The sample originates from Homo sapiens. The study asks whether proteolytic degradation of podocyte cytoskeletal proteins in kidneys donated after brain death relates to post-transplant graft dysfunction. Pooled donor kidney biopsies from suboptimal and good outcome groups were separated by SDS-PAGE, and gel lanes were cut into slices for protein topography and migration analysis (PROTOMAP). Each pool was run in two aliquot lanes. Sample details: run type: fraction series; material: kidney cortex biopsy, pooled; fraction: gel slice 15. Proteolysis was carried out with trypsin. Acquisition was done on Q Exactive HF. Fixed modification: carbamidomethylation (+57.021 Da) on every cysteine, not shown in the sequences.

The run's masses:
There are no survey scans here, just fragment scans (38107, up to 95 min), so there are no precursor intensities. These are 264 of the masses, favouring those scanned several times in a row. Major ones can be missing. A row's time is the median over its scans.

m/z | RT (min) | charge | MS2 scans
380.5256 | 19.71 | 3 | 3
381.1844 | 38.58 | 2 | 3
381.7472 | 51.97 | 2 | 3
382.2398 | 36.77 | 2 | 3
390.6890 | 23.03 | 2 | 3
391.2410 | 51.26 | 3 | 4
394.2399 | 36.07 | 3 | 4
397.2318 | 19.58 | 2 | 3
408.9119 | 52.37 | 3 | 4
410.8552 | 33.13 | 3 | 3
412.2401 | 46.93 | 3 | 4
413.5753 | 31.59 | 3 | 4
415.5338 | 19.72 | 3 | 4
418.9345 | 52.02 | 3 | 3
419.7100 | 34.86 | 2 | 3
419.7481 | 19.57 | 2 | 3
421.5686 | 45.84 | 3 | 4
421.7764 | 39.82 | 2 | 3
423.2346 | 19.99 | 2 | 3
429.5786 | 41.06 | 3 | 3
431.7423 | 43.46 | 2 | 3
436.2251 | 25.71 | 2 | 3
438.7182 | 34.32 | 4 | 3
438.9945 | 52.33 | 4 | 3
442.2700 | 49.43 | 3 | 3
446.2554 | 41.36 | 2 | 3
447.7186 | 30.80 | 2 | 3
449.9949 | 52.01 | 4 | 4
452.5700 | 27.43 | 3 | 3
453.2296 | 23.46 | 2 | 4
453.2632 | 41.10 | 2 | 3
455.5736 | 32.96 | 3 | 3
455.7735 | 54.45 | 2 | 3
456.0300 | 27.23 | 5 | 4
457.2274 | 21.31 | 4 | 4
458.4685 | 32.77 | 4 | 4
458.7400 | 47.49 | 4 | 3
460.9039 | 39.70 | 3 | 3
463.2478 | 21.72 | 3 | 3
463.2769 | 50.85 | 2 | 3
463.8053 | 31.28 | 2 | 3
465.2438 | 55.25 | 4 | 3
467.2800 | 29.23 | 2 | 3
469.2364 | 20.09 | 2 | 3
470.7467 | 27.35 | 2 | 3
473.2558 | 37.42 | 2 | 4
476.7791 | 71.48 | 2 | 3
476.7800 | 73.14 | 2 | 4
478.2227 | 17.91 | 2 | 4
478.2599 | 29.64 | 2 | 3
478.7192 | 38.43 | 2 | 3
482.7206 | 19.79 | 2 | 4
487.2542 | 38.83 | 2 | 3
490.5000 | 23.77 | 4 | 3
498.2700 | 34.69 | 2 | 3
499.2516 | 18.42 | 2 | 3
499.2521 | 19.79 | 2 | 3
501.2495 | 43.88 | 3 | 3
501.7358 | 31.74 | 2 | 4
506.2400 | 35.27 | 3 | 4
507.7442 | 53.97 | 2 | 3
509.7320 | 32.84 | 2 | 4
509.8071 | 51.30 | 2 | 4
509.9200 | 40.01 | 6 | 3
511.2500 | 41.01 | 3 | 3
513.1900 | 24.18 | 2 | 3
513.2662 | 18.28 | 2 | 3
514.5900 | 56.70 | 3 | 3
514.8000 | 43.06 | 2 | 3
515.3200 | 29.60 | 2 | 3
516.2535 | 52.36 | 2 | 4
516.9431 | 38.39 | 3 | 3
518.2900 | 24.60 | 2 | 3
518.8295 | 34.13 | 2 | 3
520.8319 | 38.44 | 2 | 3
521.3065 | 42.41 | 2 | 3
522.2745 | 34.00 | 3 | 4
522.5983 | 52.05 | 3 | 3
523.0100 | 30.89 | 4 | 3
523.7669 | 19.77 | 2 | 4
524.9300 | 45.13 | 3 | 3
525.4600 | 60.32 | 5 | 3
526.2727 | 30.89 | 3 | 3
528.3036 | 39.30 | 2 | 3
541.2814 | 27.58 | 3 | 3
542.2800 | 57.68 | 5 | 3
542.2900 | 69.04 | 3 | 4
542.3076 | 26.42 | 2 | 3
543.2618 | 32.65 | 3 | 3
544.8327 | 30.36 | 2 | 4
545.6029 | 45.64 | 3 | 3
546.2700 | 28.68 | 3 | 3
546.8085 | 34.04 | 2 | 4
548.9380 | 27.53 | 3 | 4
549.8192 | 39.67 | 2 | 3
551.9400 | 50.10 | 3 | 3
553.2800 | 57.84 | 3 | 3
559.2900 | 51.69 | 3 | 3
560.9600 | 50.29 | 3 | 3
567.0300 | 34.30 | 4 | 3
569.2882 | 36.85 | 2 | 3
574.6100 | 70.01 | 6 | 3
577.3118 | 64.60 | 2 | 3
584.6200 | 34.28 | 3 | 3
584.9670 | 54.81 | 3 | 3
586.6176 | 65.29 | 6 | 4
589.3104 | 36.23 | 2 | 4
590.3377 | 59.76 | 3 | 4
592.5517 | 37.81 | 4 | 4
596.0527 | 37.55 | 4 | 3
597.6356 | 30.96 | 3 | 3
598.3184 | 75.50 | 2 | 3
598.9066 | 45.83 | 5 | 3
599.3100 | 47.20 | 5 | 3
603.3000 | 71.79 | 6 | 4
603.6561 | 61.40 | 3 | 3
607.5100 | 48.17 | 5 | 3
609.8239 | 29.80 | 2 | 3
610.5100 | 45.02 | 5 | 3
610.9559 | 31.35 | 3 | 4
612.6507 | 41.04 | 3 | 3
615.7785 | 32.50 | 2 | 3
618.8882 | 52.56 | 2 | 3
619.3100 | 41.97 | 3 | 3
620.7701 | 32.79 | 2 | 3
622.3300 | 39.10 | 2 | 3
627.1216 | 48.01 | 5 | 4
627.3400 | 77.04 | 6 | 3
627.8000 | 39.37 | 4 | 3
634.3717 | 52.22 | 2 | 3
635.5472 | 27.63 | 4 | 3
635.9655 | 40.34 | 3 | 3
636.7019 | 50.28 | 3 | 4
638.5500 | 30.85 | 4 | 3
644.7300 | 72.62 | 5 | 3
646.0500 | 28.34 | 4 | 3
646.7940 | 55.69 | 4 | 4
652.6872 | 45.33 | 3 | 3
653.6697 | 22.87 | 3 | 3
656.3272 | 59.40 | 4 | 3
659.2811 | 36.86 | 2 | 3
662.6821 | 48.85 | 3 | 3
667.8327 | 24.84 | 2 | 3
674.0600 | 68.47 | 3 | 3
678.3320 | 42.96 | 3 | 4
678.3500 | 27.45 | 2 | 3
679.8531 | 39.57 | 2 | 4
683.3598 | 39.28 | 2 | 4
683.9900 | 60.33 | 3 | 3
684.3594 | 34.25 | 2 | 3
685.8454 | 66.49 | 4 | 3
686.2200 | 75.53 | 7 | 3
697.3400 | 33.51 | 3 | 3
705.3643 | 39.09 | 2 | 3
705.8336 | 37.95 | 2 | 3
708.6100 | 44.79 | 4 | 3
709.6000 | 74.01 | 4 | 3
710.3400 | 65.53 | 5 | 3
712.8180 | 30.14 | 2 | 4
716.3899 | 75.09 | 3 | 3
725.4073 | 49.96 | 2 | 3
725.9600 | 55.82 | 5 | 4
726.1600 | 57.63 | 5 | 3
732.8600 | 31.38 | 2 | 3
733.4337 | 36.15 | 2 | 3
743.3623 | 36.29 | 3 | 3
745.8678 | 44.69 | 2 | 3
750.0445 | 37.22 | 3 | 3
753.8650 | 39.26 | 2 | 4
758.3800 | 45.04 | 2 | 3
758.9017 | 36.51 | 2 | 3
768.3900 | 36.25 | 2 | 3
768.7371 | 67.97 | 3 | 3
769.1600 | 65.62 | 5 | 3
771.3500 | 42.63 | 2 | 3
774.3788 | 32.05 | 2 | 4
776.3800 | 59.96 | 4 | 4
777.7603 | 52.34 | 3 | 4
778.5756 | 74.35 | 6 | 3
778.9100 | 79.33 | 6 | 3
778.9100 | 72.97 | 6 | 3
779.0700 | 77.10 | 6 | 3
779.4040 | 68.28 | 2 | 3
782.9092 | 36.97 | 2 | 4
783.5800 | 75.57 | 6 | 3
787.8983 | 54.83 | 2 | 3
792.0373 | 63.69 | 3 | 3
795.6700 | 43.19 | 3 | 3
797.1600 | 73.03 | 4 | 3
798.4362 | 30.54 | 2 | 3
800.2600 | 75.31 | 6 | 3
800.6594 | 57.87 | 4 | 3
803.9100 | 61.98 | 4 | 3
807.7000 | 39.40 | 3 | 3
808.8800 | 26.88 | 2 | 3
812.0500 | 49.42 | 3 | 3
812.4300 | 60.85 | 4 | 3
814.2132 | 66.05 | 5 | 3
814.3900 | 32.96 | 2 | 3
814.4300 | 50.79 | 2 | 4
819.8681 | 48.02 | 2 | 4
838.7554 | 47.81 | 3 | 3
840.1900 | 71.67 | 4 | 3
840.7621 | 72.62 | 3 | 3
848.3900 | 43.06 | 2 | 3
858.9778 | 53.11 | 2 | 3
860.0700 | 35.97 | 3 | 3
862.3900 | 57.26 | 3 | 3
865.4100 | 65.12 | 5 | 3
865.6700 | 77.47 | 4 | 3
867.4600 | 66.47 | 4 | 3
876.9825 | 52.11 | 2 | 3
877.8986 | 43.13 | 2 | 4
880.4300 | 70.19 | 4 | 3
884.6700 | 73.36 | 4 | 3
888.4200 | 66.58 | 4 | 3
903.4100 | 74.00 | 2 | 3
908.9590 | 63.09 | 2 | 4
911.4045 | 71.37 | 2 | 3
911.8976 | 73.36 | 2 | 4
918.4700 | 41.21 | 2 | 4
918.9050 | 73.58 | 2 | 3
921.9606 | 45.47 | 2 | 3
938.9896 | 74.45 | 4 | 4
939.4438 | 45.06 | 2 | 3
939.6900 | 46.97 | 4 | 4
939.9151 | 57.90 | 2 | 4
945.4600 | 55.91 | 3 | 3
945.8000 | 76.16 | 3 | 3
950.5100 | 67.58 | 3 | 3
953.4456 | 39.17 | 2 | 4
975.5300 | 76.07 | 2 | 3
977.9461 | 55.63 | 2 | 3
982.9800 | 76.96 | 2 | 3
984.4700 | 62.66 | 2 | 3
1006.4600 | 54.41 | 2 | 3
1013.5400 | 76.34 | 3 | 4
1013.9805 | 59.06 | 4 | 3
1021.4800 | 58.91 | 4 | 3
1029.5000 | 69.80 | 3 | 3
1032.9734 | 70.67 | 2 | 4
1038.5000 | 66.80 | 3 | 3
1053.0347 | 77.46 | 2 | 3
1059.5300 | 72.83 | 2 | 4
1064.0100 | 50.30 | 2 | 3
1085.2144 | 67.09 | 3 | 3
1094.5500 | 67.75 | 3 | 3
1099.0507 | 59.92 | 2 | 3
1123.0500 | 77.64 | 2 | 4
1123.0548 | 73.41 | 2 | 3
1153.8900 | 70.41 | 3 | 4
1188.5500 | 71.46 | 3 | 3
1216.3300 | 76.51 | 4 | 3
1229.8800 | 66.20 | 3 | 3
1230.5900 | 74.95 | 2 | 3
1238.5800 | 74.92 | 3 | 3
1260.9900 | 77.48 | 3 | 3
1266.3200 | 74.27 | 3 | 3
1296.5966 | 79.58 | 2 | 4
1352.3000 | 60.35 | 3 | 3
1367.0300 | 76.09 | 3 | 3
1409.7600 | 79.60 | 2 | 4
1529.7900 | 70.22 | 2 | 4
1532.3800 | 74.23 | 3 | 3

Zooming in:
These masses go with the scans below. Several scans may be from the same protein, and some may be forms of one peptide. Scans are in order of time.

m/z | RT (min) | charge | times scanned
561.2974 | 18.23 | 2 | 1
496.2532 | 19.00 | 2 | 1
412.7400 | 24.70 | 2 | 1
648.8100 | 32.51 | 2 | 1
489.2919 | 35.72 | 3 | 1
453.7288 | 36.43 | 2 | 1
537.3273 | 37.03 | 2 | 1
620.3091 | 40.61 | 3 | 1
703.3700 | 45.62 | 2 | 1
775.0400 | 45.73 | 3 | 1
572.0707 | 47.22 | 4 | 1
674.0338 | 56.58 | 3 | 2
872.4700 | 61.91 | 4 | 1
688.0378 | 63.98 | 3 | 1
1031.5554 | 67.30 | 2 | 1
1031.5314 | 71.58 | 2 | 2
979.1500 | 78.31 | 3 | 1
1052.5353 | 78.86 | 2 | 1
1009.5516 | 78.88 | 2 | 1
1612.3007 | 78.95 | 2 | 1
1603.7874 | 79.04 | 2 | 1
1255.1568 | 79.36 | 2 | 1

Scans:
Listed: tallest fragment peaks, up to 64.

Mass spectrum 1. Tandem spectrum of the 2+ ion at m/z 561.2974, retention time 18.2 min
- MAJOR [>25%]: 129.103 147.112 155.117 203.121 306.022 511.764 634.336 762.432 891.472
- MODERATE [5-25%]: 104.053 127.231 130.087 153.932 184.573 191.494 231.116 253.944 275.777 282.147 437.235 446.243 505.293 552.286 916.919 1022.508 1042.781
Top candidate: VMEKETEKK
Assignment confidence: 99%
Other contenders: n/a
Peak annotations: 104.053 is imm. M, 129.103 is y1-H2O, 130.087 is y1-NH3, 147.112 is y1, 203.121 is a2, 231.116 is b2, 437.235 is y7-H2O 2+, 446.243 is y7 2+, 505.293 is y4, 511.764 is y8 2+, 552.286 is parent-H2O 2+, 634.336 is y5, 762.432 is y6, 891.472 is y7, 1022.508 is y8

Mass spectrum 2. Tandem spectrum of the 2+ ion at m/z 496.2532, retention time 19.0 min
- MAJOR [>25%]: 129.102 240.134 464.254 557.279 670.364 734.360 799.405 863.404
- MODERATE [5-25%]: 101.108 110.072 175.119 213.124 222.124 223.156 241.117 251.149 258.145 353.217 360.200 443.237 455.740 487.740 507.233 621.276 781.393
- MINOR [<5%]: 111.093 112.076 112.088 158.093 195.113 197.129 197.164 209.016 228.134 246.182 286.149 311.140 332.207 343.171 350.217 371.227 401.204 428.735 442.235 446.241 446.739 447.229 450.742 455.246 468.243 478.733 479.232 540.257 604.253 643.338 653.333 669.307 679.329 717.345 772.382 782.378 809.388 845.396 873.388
Top candidate: KELNM[Oxidation]GQR
Assignment confidence: 99%
Other contenders: n/a
Peak annotations: 101.108 is a1, 112.088 is imm. R-NH3, 158.093 is y1-NH3, 175.119 is y1, 240.134 is b2-H2O, 241.117 is b2-NH3, 258.145 is b2, 286.149 is y2-NH3, 311.140 is y5 2+, 343.171 is y3-NH3, 353.217 is b3-H2O, 360.200 is y3, 371.227 is b3, 443.237 is y4-CH4SO, 464.254 is parent-CH4SO 2+, 468.243 is b4-NH3, 487.740 is parent-NH3 2+, 507.233 is y4, 557.279 is y5-CH4SO, 604.253 is y5-NH3, 621.276 is y5, 670.364 is y6-CH4SO, 734.360 is y6, 799.405 is y7-CH4SO, 845.396 is y7-H2O, 863.404 is y7

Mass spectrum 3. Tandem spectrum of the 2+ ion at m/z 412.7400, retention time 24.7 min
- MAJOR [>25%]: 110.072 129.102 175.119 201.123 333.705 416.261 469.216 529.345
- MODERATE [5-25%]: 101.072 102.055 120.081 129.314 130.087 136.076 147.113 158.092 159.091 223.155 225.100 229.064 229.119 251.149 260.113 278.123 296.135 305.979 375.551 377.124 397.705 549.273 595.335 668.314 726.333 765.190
Top candidate: unknown

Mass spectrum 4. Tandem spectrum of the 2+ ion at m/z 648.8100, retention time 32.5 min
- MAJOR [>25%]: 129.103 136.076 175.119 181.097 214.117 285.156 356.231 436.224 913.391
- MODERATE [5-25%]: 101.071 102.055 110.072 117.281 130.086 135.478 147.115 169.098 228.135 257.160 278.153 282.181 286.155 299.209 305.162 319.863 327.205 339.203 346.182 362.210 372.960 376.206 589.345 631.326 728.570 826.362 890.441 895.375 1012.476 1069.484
Top candidate: GGLGVSSSTDGTMK
Assignment confidence: 99%
Other contenders: n/a
Peak annotations: 129.103 is y1-H2O, 130.086 is y1-NH3, 147.115 is y1, 228.135 is b3, 257.160 is a4, 278.153 is y2, 285.156 is b4, 327.205 is int. GLGV, 436.224 is y4, 826.362 is y8, 895.375 is y9-H2O, 913.391 is y9, 1012.476 is y10, 1069.484 is y11

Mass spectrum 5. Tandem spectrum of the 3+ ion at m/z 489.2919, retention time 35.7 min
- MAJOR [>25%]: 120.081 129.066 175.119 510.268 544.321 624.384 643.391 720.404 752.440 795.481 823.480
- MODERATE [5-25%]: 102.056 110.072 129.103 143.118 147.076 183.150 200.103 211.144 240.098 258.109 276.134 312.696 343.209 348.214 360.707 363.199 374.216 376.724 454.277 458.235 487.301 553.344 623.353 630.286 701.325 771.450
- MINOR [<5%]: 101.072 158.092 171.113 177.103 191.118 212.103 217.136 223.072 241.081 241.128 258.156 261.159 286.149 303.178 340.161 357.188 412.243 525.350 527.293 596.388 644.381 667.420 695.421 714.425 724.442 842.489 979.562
Top candidate: TRPVVAAGAVGLAQR
Assignment confidence: 99%
Other contenders: n/a
Peak annotations: 101.072 is imm. Q, 129.066 is int. AG, 143.118 is int. VA-CO, 158.092 is y1-NH3, 171.113 is int. VA, 175.119 is y1, 200.103 is int. AQ, 241.128 is b2-NH3, 258.156 is b2, 286.149 is y2-NH3, 303.178 is y2, 312.696 is b6 2+, 348.214 is b7 2+, 357.188 is y3-NH3, 374.216 is y3, 376.724 is b8 2+, 412.243 is b9 2+, 454.277 is b4, 487.301 is y4, 525.350 is a5, 527.293 is y5-NH3, 544.321 is y5, 553.344 is b5, 596.388 is a6, 624.384 is b6, 643.391 is y6, 695.421 is b7, 714.425 is y7, 724.442 is a8, 752.440 is b8, 771.450 is y8, 795.481 is a9, 823.480 is b9, 842.489 is y9, 979.562 is b11

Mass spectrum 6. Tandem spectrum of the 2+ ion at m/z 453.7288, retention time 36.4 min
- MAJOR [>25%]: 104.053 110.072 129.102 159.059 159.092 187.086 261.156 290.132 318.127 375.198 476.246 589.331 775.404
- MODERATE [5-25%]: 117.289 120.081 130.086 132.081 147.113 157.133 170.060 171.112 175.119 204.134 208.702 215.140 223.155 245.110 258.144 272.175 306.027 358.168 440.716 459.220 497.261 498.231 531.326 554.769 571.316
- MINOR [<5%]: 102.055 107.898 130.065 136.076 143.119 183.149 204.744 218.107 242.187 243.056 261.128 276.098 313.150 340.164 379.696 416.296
Top candidate: MWITNGGK
Assignment confidence: 99%
Other contenders: n/a
Peak annotations: 104.053 is imm. M, 129.102 is y1-H2O, 130.086 is y1-NH3, 147.113 is y1, 159.092 is imm. W, 204.134 is y2, 215.140 is int. IT, 261.156 is y3, 290.132 is a2, 318.127 is b2, 358.168 is y4-NH3, 375.198 is y4, 379.696 is y7-NH3 2+, 459.220 is y5-NH3, 476.246 is y5, 571.316 is y6-H2O, 589.331 is y6, 775.404 is y7

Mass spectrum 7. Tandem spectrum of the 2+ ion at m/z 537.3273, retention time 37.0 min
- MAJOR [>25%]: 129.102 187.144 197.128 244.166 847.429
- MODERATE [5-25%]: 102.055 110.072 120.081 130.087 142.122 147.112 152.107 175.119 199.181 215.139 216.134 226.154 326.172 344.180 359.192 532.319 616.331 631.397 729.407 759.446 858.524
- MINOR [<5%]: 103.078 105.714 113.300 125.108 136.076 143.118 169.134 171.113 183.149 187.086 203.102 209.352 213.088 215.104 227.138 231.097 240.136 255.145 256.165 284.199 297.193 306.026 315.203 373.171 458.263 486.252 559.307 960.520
Top candidate: SKVQVFLPR
Assignment confidence: 99%
Other contenders: n/a
Peak annotations: 120.081 is imm. F, 175.119 is y1, 216.134 is b2, 255.145 is y2-NH3, 297.193 is b3-H2O, 315.203 is b3, 532.319 is y4, 631.397 is y5, 759.446 is y6, 858.524 is y7
Likely co-fragmented peptide: LTELGTVDPK [z=2] - 147.112 is y1, 215.139 is b2, 244.166 is y2, 344.180 is b3, 359.192 is y3, 458.263 is y4, 559.307 is y5, 616.331 is y6

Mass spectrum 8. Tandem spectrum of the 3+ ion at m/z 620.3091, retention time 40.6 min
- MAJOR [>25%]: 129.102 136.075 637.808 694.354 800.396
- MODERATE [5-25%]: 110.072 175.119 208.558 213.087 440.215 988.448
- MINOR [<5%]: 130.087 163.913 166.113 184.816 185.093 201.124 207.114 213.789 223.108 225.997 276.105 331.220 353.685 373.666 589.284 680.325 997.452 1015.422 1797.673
Top candidate: KMPDLPGAVDEPYDRR
Assignment confidence: 90%
Other contenders: n/a
Peak annotations: 136.075 is imm. Y, 166.113 is y2 2+, 175.119 is y1, 185.093 is int. PD-CO, 213.087 is int. PD, 331.220 is y2, 353.685 is y5 2+, 440.215 is int. PGAVD, 589.284 is y10 2+, 637.808 is y11 2+, 694.354 is y12 2+, 800.396 is y14 2+

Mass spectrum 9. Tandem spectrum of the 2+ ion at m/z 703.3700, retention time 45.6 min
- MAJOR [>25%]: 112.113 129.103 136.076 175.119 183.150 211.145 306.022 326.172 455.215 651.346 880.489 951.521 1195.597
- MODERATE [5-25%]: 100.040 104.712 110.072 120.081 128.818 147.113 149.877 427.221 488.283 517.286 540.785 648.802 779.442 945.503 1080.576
Top candidate: [Delta:H(2)C(2)]-ALDEATKYALER
Assignment confidence: 85%
Other contenders: n/a
Peak annotations: 136.076 is imm. Y, 175.119 is y1, 183.150 is a2, 211.145 is b2, 326.172 is b3, 427.221 is a4, 455.215 is b4, 488.283 is y4, 540.785 is y9 2+, 651.346 is y5, 779.442 is y6, 880.489 is y7, 951.521 is y8, 1080.576 is y9, 1195.597 is y10

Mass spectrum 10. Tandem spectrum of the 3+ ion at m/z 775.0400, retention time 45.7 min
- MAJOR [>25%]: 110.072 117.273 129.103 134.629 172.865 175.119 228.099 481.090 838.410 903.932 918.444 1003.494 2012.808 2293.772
Top candidate: GSTAAQMSQALCLYKDGDIHR selected as M+1
Assignment confidence: 60%
Other contenders: n/a
Peak annotations: 110.072 is imm. H, 175.119 is y1, 228.099 is b3-H2O, 838.410 is y14 2+, 903.932 is y15 2+, 1003.494 is y8

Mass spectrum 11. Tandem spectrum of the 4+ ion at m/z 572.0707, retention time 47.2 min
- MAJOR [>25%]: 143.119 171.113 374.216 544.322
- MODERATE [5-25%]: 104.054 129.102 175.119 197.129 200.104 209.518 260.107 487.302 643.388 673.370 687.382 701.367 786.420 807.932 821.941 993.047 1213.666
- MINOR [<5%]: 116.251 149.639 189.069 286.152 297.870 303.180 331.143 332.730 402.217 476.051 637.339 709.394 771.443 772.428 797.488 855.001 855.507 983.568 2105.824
Relative to scan 5, this peptide measures about 819.40 Da heavier. Shared peaks include that scan's y1, y2, y3, y4, y5, y6 and y8. Moved by the same mass, divided by the ion's charge: that scan's b8 2+ to 786.420 (b16 2+ here), b9 2+ to 821.941 (b17 2+ here).
Top candidate: VAMGAFDKTRPVVAAGAVGLAQR
Assignment confidence: 99%
Other contenders: n/a
Peak annotations: 104.054 is imm. M, 143.119 is a2, 171.113 is b2, 175.119 is y1, 189.069 is int. MG, 197.129 is int. PV, 200.104 is int. AQ, 260.107 is int. AMG, 286.152 is y2-NH3, 303.180 is y2, 331.143 is int. AMGA, 374.216 is y3, 487.302 is y4, 544.322 is y5, 637.339 is b12 2+, 643.388 is y6, 771.443 is y8, 786.420 is b16 2+, 797.488 is y16 2+, 821.941 is b17 2+, 855.001 is y17 2+, 855.507 is y17 2+ iso1, 983.568 is y20-H2O 2+

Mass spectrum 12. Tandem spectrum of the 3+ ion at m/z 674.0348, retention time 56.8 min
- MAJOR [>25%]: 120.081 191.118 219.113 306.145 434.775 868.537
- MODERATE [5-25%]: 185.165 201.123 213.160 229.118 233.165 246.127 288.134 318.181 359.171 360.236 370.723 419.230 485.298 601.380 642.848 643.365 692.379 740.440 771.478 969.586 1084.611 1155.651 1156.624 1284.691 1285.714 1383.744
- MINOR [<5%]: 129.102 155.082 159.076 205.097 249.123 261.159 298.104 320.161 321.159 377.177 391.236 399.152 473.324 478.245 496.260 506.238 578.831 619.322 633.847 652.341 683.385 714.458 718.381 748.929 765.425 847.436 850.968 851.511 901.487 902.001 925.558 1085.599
Top candidate: AFTGFIVEADTPGIQIGRK
Assignment confidence: 99%
Other contenders: n/a
Peak annotations: 120.081 is imm. F, 129.102 is y1-H2O, 155.082 is int. PG, 159.076 is int. TG, 185.165 is int. IV-CO, 191.118 is a2, 201.123 is int. VE-CO, 205.097 is int. GF, 213.160 is int. IV, 219.113 is b2, 229.118 is int. VE, 233.165 is int. FI-CO, 249.123 is int. FT, 261.159 is int. FI, 288.134 is int. FTG-H2O, 306.145 is int. FTG, 318.181 is int. GFI, 320.161 is b3, 359.171 is b4-H2O, 360.236 is y3, 377.177 is b4, 419.230 is int. TGFI, 434.775 is y8 2+, 473.324 is y4, 485.298 is y9 2+, 506.238 is b5-H2O, 601.380 is y5, 619.322 is b6-H2O, 633.847 is y12-H2O 2+, 642.848 is y12 2+, 683.385 is y13-H2O 2+, 692.379 is y13 2+, 714.458 is y6, 718.381 is b7-H2O, 748.929 is y14 2+, 771.478 is y7, 847.436 is b8-H2O, 850.968 is y16 2+, 851.511 is y8-NH3, 868.537 is y8, 901.487 is y17 2+, 969.586 is y9, 1084.611 is y10, 1155.651 is y11, 1284.691 is y12, 1383.744 is y13

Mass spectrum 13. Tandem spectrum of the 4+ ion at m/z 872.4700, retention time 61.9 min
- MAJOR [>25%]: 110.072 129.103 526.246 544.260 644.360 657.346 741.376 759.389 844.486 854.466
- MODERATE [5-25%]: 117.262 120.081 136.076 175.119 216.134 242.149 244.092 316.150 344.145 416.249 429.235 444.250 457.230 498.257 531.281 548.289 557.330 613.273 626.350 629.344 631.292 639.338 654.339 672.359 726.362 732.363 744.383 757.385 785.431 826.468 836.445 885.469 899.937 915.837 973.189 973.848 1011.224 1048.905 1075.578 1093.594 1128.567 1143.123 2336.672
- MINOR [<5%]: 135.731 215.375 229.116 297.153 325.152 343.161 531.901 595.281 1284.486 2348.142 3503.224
Top candidate: ENVLIGDGAGFKVAMGAFDKTRPVVAAGAVGLAQR selected as M+1
Assignment confidence: 55%
Other contenders: n/a
Peak annotations: 120.081 is imm. F, 175.119 is y1, 244.092 is b2, 325.152 is b3-H2O, 343.161 is b3, 626.350 is b6, 741.376 is b7, 915.837 is y28 3+, 973.189 is y30 3+, 1093.594 is y22 2+, 1143.123 is y23 2+

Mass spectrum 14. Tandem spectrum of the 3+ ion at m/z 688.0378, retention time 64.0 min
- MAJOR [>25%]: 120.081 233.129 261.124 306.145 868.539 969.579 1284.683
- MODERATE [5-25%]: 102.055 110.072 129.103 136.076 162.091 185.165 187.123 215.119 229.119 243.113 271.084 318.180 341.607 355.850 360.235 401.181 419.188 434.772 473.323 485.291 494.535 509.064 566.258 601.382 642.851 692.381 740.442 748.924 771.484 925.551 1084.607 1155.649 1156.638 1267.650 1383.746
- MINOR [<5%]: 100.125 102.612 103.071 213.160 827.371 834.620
Against scan 12, the neutral mass is about 42.01 Da heavier. Shared peaks include that scan's y9 2+, y10, y11, y12, y12 2+, y13, y13 2+ and y14 2+. Shifted by that mass: scan 12's b2 to 261.124, b4 to 419.188.
Top candidate: [Acetyl]-AFTGFIVEADTPGIQIGRK
Assignment confidence: 85%
Other contenders: n/a
Peak annotations: 102.055 is imm. E, 120.081 is imm. F, 129.103 is y1-H2O, 185.165 is int. IV-CO, 213.160 is int. IV, 229.119 is int. VE, 233.129 is a2, 243.113 is b2-H2O, 261.124 is b2, 306.145 is int. FTG, 318.180 is int. GFI, 360.235 is y3, 401.181 is b4-H2O, 419.188 is b4, 434.772 is y8 2+, 473.323 is y4, 485.291 is y9 2+, 566.258 is b5, 601.382 is y5, 642.851 is y12 2+, 692.381 is y13 2+, 748.924 is y14 2+, 771.484 is y7, 868.539 is y8, 969.579 is y9, 1084.607 is y10, 1155.649 is y11, 1267.650 is y12-NH3, 1284.683 is y12, 1383.746 is y13

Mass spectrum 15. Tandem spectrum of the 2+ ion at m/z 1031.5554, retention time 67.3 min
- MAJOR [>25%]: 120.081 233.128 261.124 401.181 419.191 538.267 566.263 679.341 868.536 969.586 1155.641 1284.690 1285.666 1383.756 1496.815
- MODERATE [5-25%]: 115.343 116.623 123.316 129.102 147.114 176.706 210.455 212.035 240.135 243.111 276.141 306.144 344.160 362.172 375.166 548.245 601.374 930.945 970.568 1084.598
Same neutral mass as scan 14, at another charge, but 3 min later. Shared peaks include scan 14's b5, y5, y8, y9, y10, y11, y12 and y13.
Top candidate: [Acetyl]-AFTGFIVEADTPGIQIGRK
Assignment confidence: 90%
Other contenders: n/a
Peak annotations: 120.081 is imm. F, 129.102 is y1-H2O, 147.114 is y1, 233.128 is a2, 243.111 is b2-H2O, 261.124 is b2, 306.144 is int. FTG, 344.160 is b3-H2O, 362.172 is b3, 401.181 is b4-H2O, 419.191 is b4, 538.267 is a5, 548.245 is b5-H2O, 566.263 is b5, 601.374 is y5, 679.341 is b6, 868.536 is y8, 969.586 is y9, 1084.598 is y10, 1155.641 is y11, 1284.690 is y12, 1383.756 is y13, 1496.815 is y14

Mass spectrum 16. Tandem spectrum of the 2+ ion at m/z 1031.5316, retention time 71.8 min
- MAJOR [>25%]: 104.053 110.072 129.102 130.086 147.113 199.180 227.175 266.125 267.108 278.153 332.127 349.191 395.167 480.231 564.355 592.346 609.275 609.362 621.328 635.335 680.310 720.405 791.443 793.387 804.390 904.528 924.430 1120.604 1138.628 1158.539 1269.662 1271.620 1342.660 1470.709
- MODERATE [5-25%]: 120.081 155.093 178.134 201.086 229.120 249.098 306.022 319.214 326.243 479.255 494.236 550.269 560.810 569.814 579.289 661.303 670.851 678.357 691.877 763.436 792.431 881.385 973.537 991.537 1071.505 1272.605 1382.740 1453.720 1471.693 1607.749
Top candidate: LLVEHQAISFMLAEMAMK
Assignment confidence: 99%
Other contenders: n/a
Peak annotations: 104.053 is imm. M, 110.072 is imm. H, 120.081 is imm. F, 129.102 is y1-H2O, 130.086 is y1-NH3, 147.113 is y1, 199.180 is a2, 201.086 is int. AE, 227.175 is b2, 229.120 is int. VE, 249.098 is int. EH-H2O, 266.125 is int. HQ, 267.108 is int. EH, 278.153 is y2, 326.243 is b3, 332.127 is int. AEM, 349.191 is y3, 395.167 is int. EHQ, 480.231 is y4, 494.236 is int. VEHQ, 560.810 is b10-H2O 2+, 569.814 is b10 2+, 592.346 is b5, 609.275 is y5, 635.335 is b11 2+, 680.310 is y6, 691.877 is b12 2+, 720.405 is b6, 791.443 is b7, 793.387 is y7, 804.390 is y14 2+, 904.528 is b8, 924.430 is y8, 973.537 is b9-H2O, 1071.505 is y9, 1120.604 is b10-H2O, 1138.628 is b10, 1158.539 is y10, 1269.662 is b11, 1271.620 is y11, 1342.660 is y12, 1382.740 is b12, 1470.709 is y13, 1607.749 is y14

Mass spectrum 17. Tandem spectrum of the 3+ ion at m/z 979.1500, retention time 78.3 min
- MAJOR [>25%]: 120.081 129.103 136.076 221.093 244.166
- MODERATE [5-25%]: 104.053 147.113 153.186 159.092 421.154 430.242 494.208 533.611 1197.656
Top candidate: YGMSMYVLGMAEEFKGEIAVNALWPK selected as M+1
Assignment confidence: 60%
Other contenders: n/a
Peak annotations: 104.053 is imm. M, 120.081 is imm. F, 129.103 is y1-H2O, 136.076 is imm. Y, 147.113 is y1, 159.092 is imm. W, 221.093 is b2, 244.166 is y2, 421.154 is b4-H2O, 430.242 is y3, 1197.656 is y11

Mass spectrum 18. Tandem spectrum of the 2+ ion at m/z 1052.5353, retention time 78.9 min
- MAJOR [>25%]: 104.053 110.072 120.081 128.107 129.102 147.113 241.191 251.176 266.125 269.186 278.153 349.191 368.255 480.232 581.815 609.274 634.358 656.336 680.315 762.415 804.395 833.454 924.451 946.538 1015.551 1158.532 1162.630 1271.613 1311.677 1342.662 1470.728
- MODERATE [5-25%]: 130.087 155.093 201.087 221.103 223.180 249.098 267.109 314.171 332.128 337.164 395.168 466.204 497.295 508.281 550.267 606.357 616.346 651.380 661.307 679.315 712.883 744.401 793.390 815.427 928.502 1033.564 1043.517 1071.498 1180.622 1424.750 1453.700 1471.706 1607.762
Relative to scan 16, this peptide measures about 42.01 Da heavier. Recurring here: that scan's y8, y9, y10, y11, y12, y13, y14 and y14 2+. Shifted by that mass: scan 16's b2 to 269.186, b3 to 368.255, b5 to 634.358, b6 to 762.415, b7 to 833.454.
Top candidate: [Acetyl]-LLVEHQAISFMLAEMAMK
Assignment confidence: 85%
Other contenders: n/a
Peak annotations: 104.053 is imm. M, 110.072 is imm. H, 120.081 is imm. F, 128.107 is a1, 129.102 is y1-H2O, 130.087 is y1-NH3, 147.113 is y1, 201.087 is int. AE, 241.191 is a2, 249.098 is int. EH-H2O, 251.176 is b2-H2O, 266.125 is int. HQ, 267.109 is int. EH, 269.186 is b2, 278.153 is y2, 314.171 is int. LAE, 332.128 is int. AEM, 337.164 is int. HQA, 349.191 is y3, 368.255 is b3, 395.168 is int. EHQ, 466.204 is int. EHQA, 480.232 is y4, 497.295 is b4, 508.281 is b9-H2O 2+, 581.815 is b10-H2O 2+, 606.357 is a5, 609.274 is y5, 616.346 is b5-H2O, 634.358 is b5, 656.336 is b11 2+, 680.315 is y6, 712.883 is b12 2+, 744.401 is b6-H2O, 762.415 is b6, 793.390 is y7, 804.395 is y14 2+, 815.427 is b7-H2O, 833.454 is b7, 924.451 is y8, 946.538 is b8, 1015.551 is b9-H2O, 1033.564 is b9, 1043.517 is parent-H2O 2+, 1071.498 is y9, 1158.532 is y10, 1162.630 is b10-H2O, 1180.622 is b10, 1271.613 is y11, 1311.677 is b11, 1342.662 is y12, 1424.750 is b12, 1453.700 is y13-NH3, 1470.728 is y13, 1607.762 is y14

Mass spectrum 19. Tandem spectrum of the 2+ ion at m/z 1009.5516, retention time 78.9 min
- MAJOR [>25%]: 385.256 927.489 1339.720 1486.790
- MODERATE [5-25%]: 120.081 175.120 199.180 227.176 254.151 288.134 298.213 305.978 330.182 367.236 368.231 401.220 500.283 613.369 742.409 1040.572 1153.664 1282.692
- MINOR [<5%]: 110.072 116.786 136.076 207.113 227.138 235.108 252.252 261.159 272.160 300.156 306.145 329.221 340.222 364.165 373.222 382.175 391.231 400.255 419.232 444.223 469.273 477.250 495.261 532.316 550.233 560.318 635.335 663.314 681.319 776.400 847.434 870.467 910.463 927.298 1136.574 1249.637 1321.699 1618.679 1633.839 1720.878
Top candidate: ILASFFGELLGQEIDPLR
Assignment confidence: 99%
Other contenders: n/a
Peak annotations: 120.081 is imm. F, 175.120 is y1, 199.180 is a2, 207.113 is int. SF-CO, 227.176 is b2, 235.108 is int. SF, 254.151 is int. LAS-H2O, 272.160 is int. LAS, 288.134 is int. ASF-H2O, 298.213 is b3, 300.156 is int. GEL, 306.145 is int. ASF, 364.165 is int. SFF-H2O, 367.236 is b4-H2O, 368.231 is y3-NH3, 382.175 is int. SFF, 385.256 is y3, 419.232 is int. LASF, 500.283 is y4, 532.316 is b5, 613.369 is y5, 742.409 is y6, 847.434 is b8-H2O, 870.467 is y7, 910.463 is y8-NH3, 927.489 is y8, 1040.572 is y9, 1153.664 is y10, 1282.692 is y11, 1321.699 is y12-H2O, 1339.720 is y12, 1486.790 is y13, 1633.839 is b15, 1720.878 is y15

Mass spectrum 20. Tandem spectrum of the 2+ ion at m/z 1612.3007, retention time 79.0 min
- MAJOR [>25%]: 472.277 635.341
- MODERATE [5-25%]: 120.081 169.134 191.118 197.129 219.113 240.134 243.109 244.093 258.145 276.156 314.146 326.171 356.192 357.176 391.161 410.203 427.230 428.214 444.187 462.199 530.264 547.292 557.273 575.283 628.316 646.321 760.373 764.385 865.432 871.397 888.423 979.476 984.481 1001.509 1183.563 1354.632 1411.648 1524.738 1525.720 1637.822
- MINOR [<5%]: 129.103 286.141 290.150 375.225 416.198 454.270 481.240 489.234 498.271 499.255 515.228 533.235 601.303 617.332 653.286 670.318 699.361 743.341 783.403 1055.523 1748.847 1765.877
Top candidate: AFAGDIANQLATDAVQILGGNGFNTEYPVEK
Assignment confidence: 99%
Other contenders: n/a
Peak annotations: 120.081 is imm. F, 129.103 is y1-H2O, 169.134 is int. PV-CO, 191.118 is a2, 197.129 is int. PV, 219.113 is b2, 243.109 is int. NQ, 244.093 is int. AGD, 258.145 is y2-H2O, 276.156 is y2, 286.141 is int. GDI, 290.150 is b3, 314.146 is int. ANQ, 326.171 is int. PVE, 356.192 is int. NQL, 357.176 is int. AGDI, 375.225 is y3, 391.161 is int. FAGD, 427.230 is int. IANQ, 444.187 is b5-H2O, 454.270 is y4-H2O, 462.199 is b5, 472.277 is y4, 489.234 is int. EYPV, 547.292 is a6, 557.273 is b6-H2O, 575.283 is b6, 617.332 is y5-H2O, 628.316 is b7-H2O, 635.341 is y5, 646.321 is b7, 743.341 is b8-NH3, 764.385 is y6, 865.432 is y7, 871.397 is b9-NH3, 888.423 is b9, 979.476 is y8, 984.481 is b10-NH3, 1001.509 is b10, 1055.523 is b11-NH3, 1183.563 is y10, 1354.632 is y12, 1411.648 is y13, 1524.738 is y14, 1637.822 is y15, 1748.847 is y16-NH3, 1765.877 is y16

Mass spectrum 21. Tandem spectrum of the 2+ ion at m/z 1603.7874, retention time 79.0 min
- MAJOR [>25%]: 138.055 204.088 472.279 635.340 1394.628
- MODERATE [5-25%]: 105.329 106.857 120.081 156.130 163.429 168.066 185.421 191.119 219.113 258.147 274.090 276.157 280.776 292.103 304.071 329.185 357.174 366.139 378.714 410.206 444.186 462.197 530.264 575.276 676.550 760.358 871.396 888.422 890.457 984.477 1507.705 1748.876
Top candidate: AFAGDIANQLATDAVQILGGN[Ammonia-loss]GFNTEYPVEK
Assignment confidence: 20%
Other contenders: AFAGDIANQLATDAVQILGGNGFN[Ammonia-loss]TEYPVEK (confidence 20%)
Positional isomers that this scan does not fully resolve.
Peak annotations (top candidate): 120.081 is imm. F, 191.119 is a2, 219.113 is b2, 258.147 is y2-H2O, 276.157 is y2, 444.186 is b5-H2O, 462.197 is b5, 472.279 is y4, 575.276 is b6, 635.340 is y5, 760.358 is b8, 871.396 is b9-NH3, 888.422 is b9, 984.477 is b10-NH3, 1394.628 is y13, 1507.705 is y14, 1748.876 is y16

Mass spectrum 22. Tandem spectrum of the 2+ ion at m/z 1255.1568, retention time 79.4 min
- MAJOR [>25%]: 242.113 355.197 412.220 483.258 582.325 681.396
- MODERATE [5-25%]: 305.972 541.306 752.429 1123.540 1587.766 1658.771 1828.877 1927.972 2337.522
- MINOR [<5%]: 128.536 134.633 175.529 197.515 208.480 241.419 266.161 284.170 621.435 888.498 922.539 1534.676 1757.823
Top candidate: [Acetyl]-AQLGAVVAVASSFFCASLFSAVHK
Assignment confidence: 90%
Other contenders: n/a
Peak annotations: 242.113 is b2, 266.161 is y2-H2O, 284.170 is y2, 355.197 is b3, 412.220 is b4, 483.258 is b5, 541.306 is y5, 582.325 is b6, 681.396 is b7, 752.429 is b8, 888.498 is y8, 922.539 is b10, 1587.766 is y14, 1658.771 is y15, 1828.877 is y17, 1927.972 is y18

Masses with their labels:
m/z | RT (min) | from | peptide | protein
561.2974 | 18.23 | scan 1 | VMEKETEKK | ERLIN2
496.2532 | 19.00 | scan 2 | KELNM[Oxidation]GQR | ACADM
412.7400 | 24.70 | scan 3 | no label | -
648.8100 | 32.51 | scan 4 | GGLGVSSSTDGTMK | PAAF1
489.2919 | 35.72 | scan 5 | TRPVVAAGAVGLAQR | ACADM
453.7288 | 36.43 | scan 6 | MWITNGGK | ACADM
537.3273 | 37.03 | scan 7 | SKVQVFLPR | SERPINB8
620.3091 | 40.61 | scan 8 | KMPDLPGAVDEPYDRR | KYAT1
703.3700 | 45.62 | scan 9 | [Delta:H(2)C(2)]-ALDEATKYALER | ACADM
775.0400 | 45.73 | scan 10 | GSTAAQMSQALCLYKDGDIHR selected as M+1 (uncertain) | SERPINB8, if the peptide is right
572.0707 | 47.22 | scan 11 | VAMGAFDKTRPVVAAGAVGLAQR | ACADM
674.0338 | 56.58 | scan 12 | AFTGFIVEADTPGIQIGRK | ACADM
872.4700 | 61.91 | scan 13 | ENVLIGDGAGFKVAMGAFDKTRPVVAAGAVGLAQR selected as M+1 (uncertain) | ACADM, if the peptide is right
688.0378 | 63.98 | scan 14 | [Acetyl]-AFTGFIVEADTPGIQIGRK | ACADM
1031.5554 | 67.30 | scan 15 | [Acetyl]-AFTGFIVEADTPGIQIGRK | ACADM
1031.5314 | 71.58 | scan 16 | LLVEHQAISFMLAEMAMK | ACADM
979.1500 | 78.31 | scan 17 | YGMSMYVLGMAEEFKGEIAVNALWPK selected as M+1 (uncertain) | HSDL2, if the peptide is right
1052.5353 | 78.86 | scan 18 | [Acetyl]-LLVEHQAISFMLAEMAMK | ACADM
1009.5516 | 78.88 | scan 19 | ILASFFGELLGQEIDPLR | KYAT1
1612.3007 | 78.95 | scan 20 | AFAGDIANQLATDAVQILGGNGFNTEYPVEK | ACADM
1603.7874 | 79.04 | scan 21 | AFAGDIANQLATDAVQILGGN[Ammonia-loss]GFNTEYPVEK (only a guess) | ACADM, if the peptide is right
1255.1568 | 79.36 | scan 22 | [Acetyl]-AQLGAVVAVASSFFCASLFSAVHK | ERLIN2

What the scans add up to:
- Scans 1 and 22: 2 peptides of Erlin-2 (ERLIN2, O94905). These scans cover residues 2-25 and 233-241 of its 339 residues.
- Scans 2, 5, 6, 9, 11, 12, 14, 15, 16, 18 and 20: 8 peptides of Medium-chain specific acyl-CoA dehydrogenase, mitochondrial (ACADM, P11310). These scans cover residues 190-197, 218-243, 272-306, 312-329 and 359-389 of its 421 residues. Scans 13 and 21 may belong here too.
- Scans 8 and 19: 2 peptides of Kynurenine--oxoglutarate transaminase 1 (KYAT1, Q16773). These scans cover residues 75-92 and 350-365 of its 422 residues.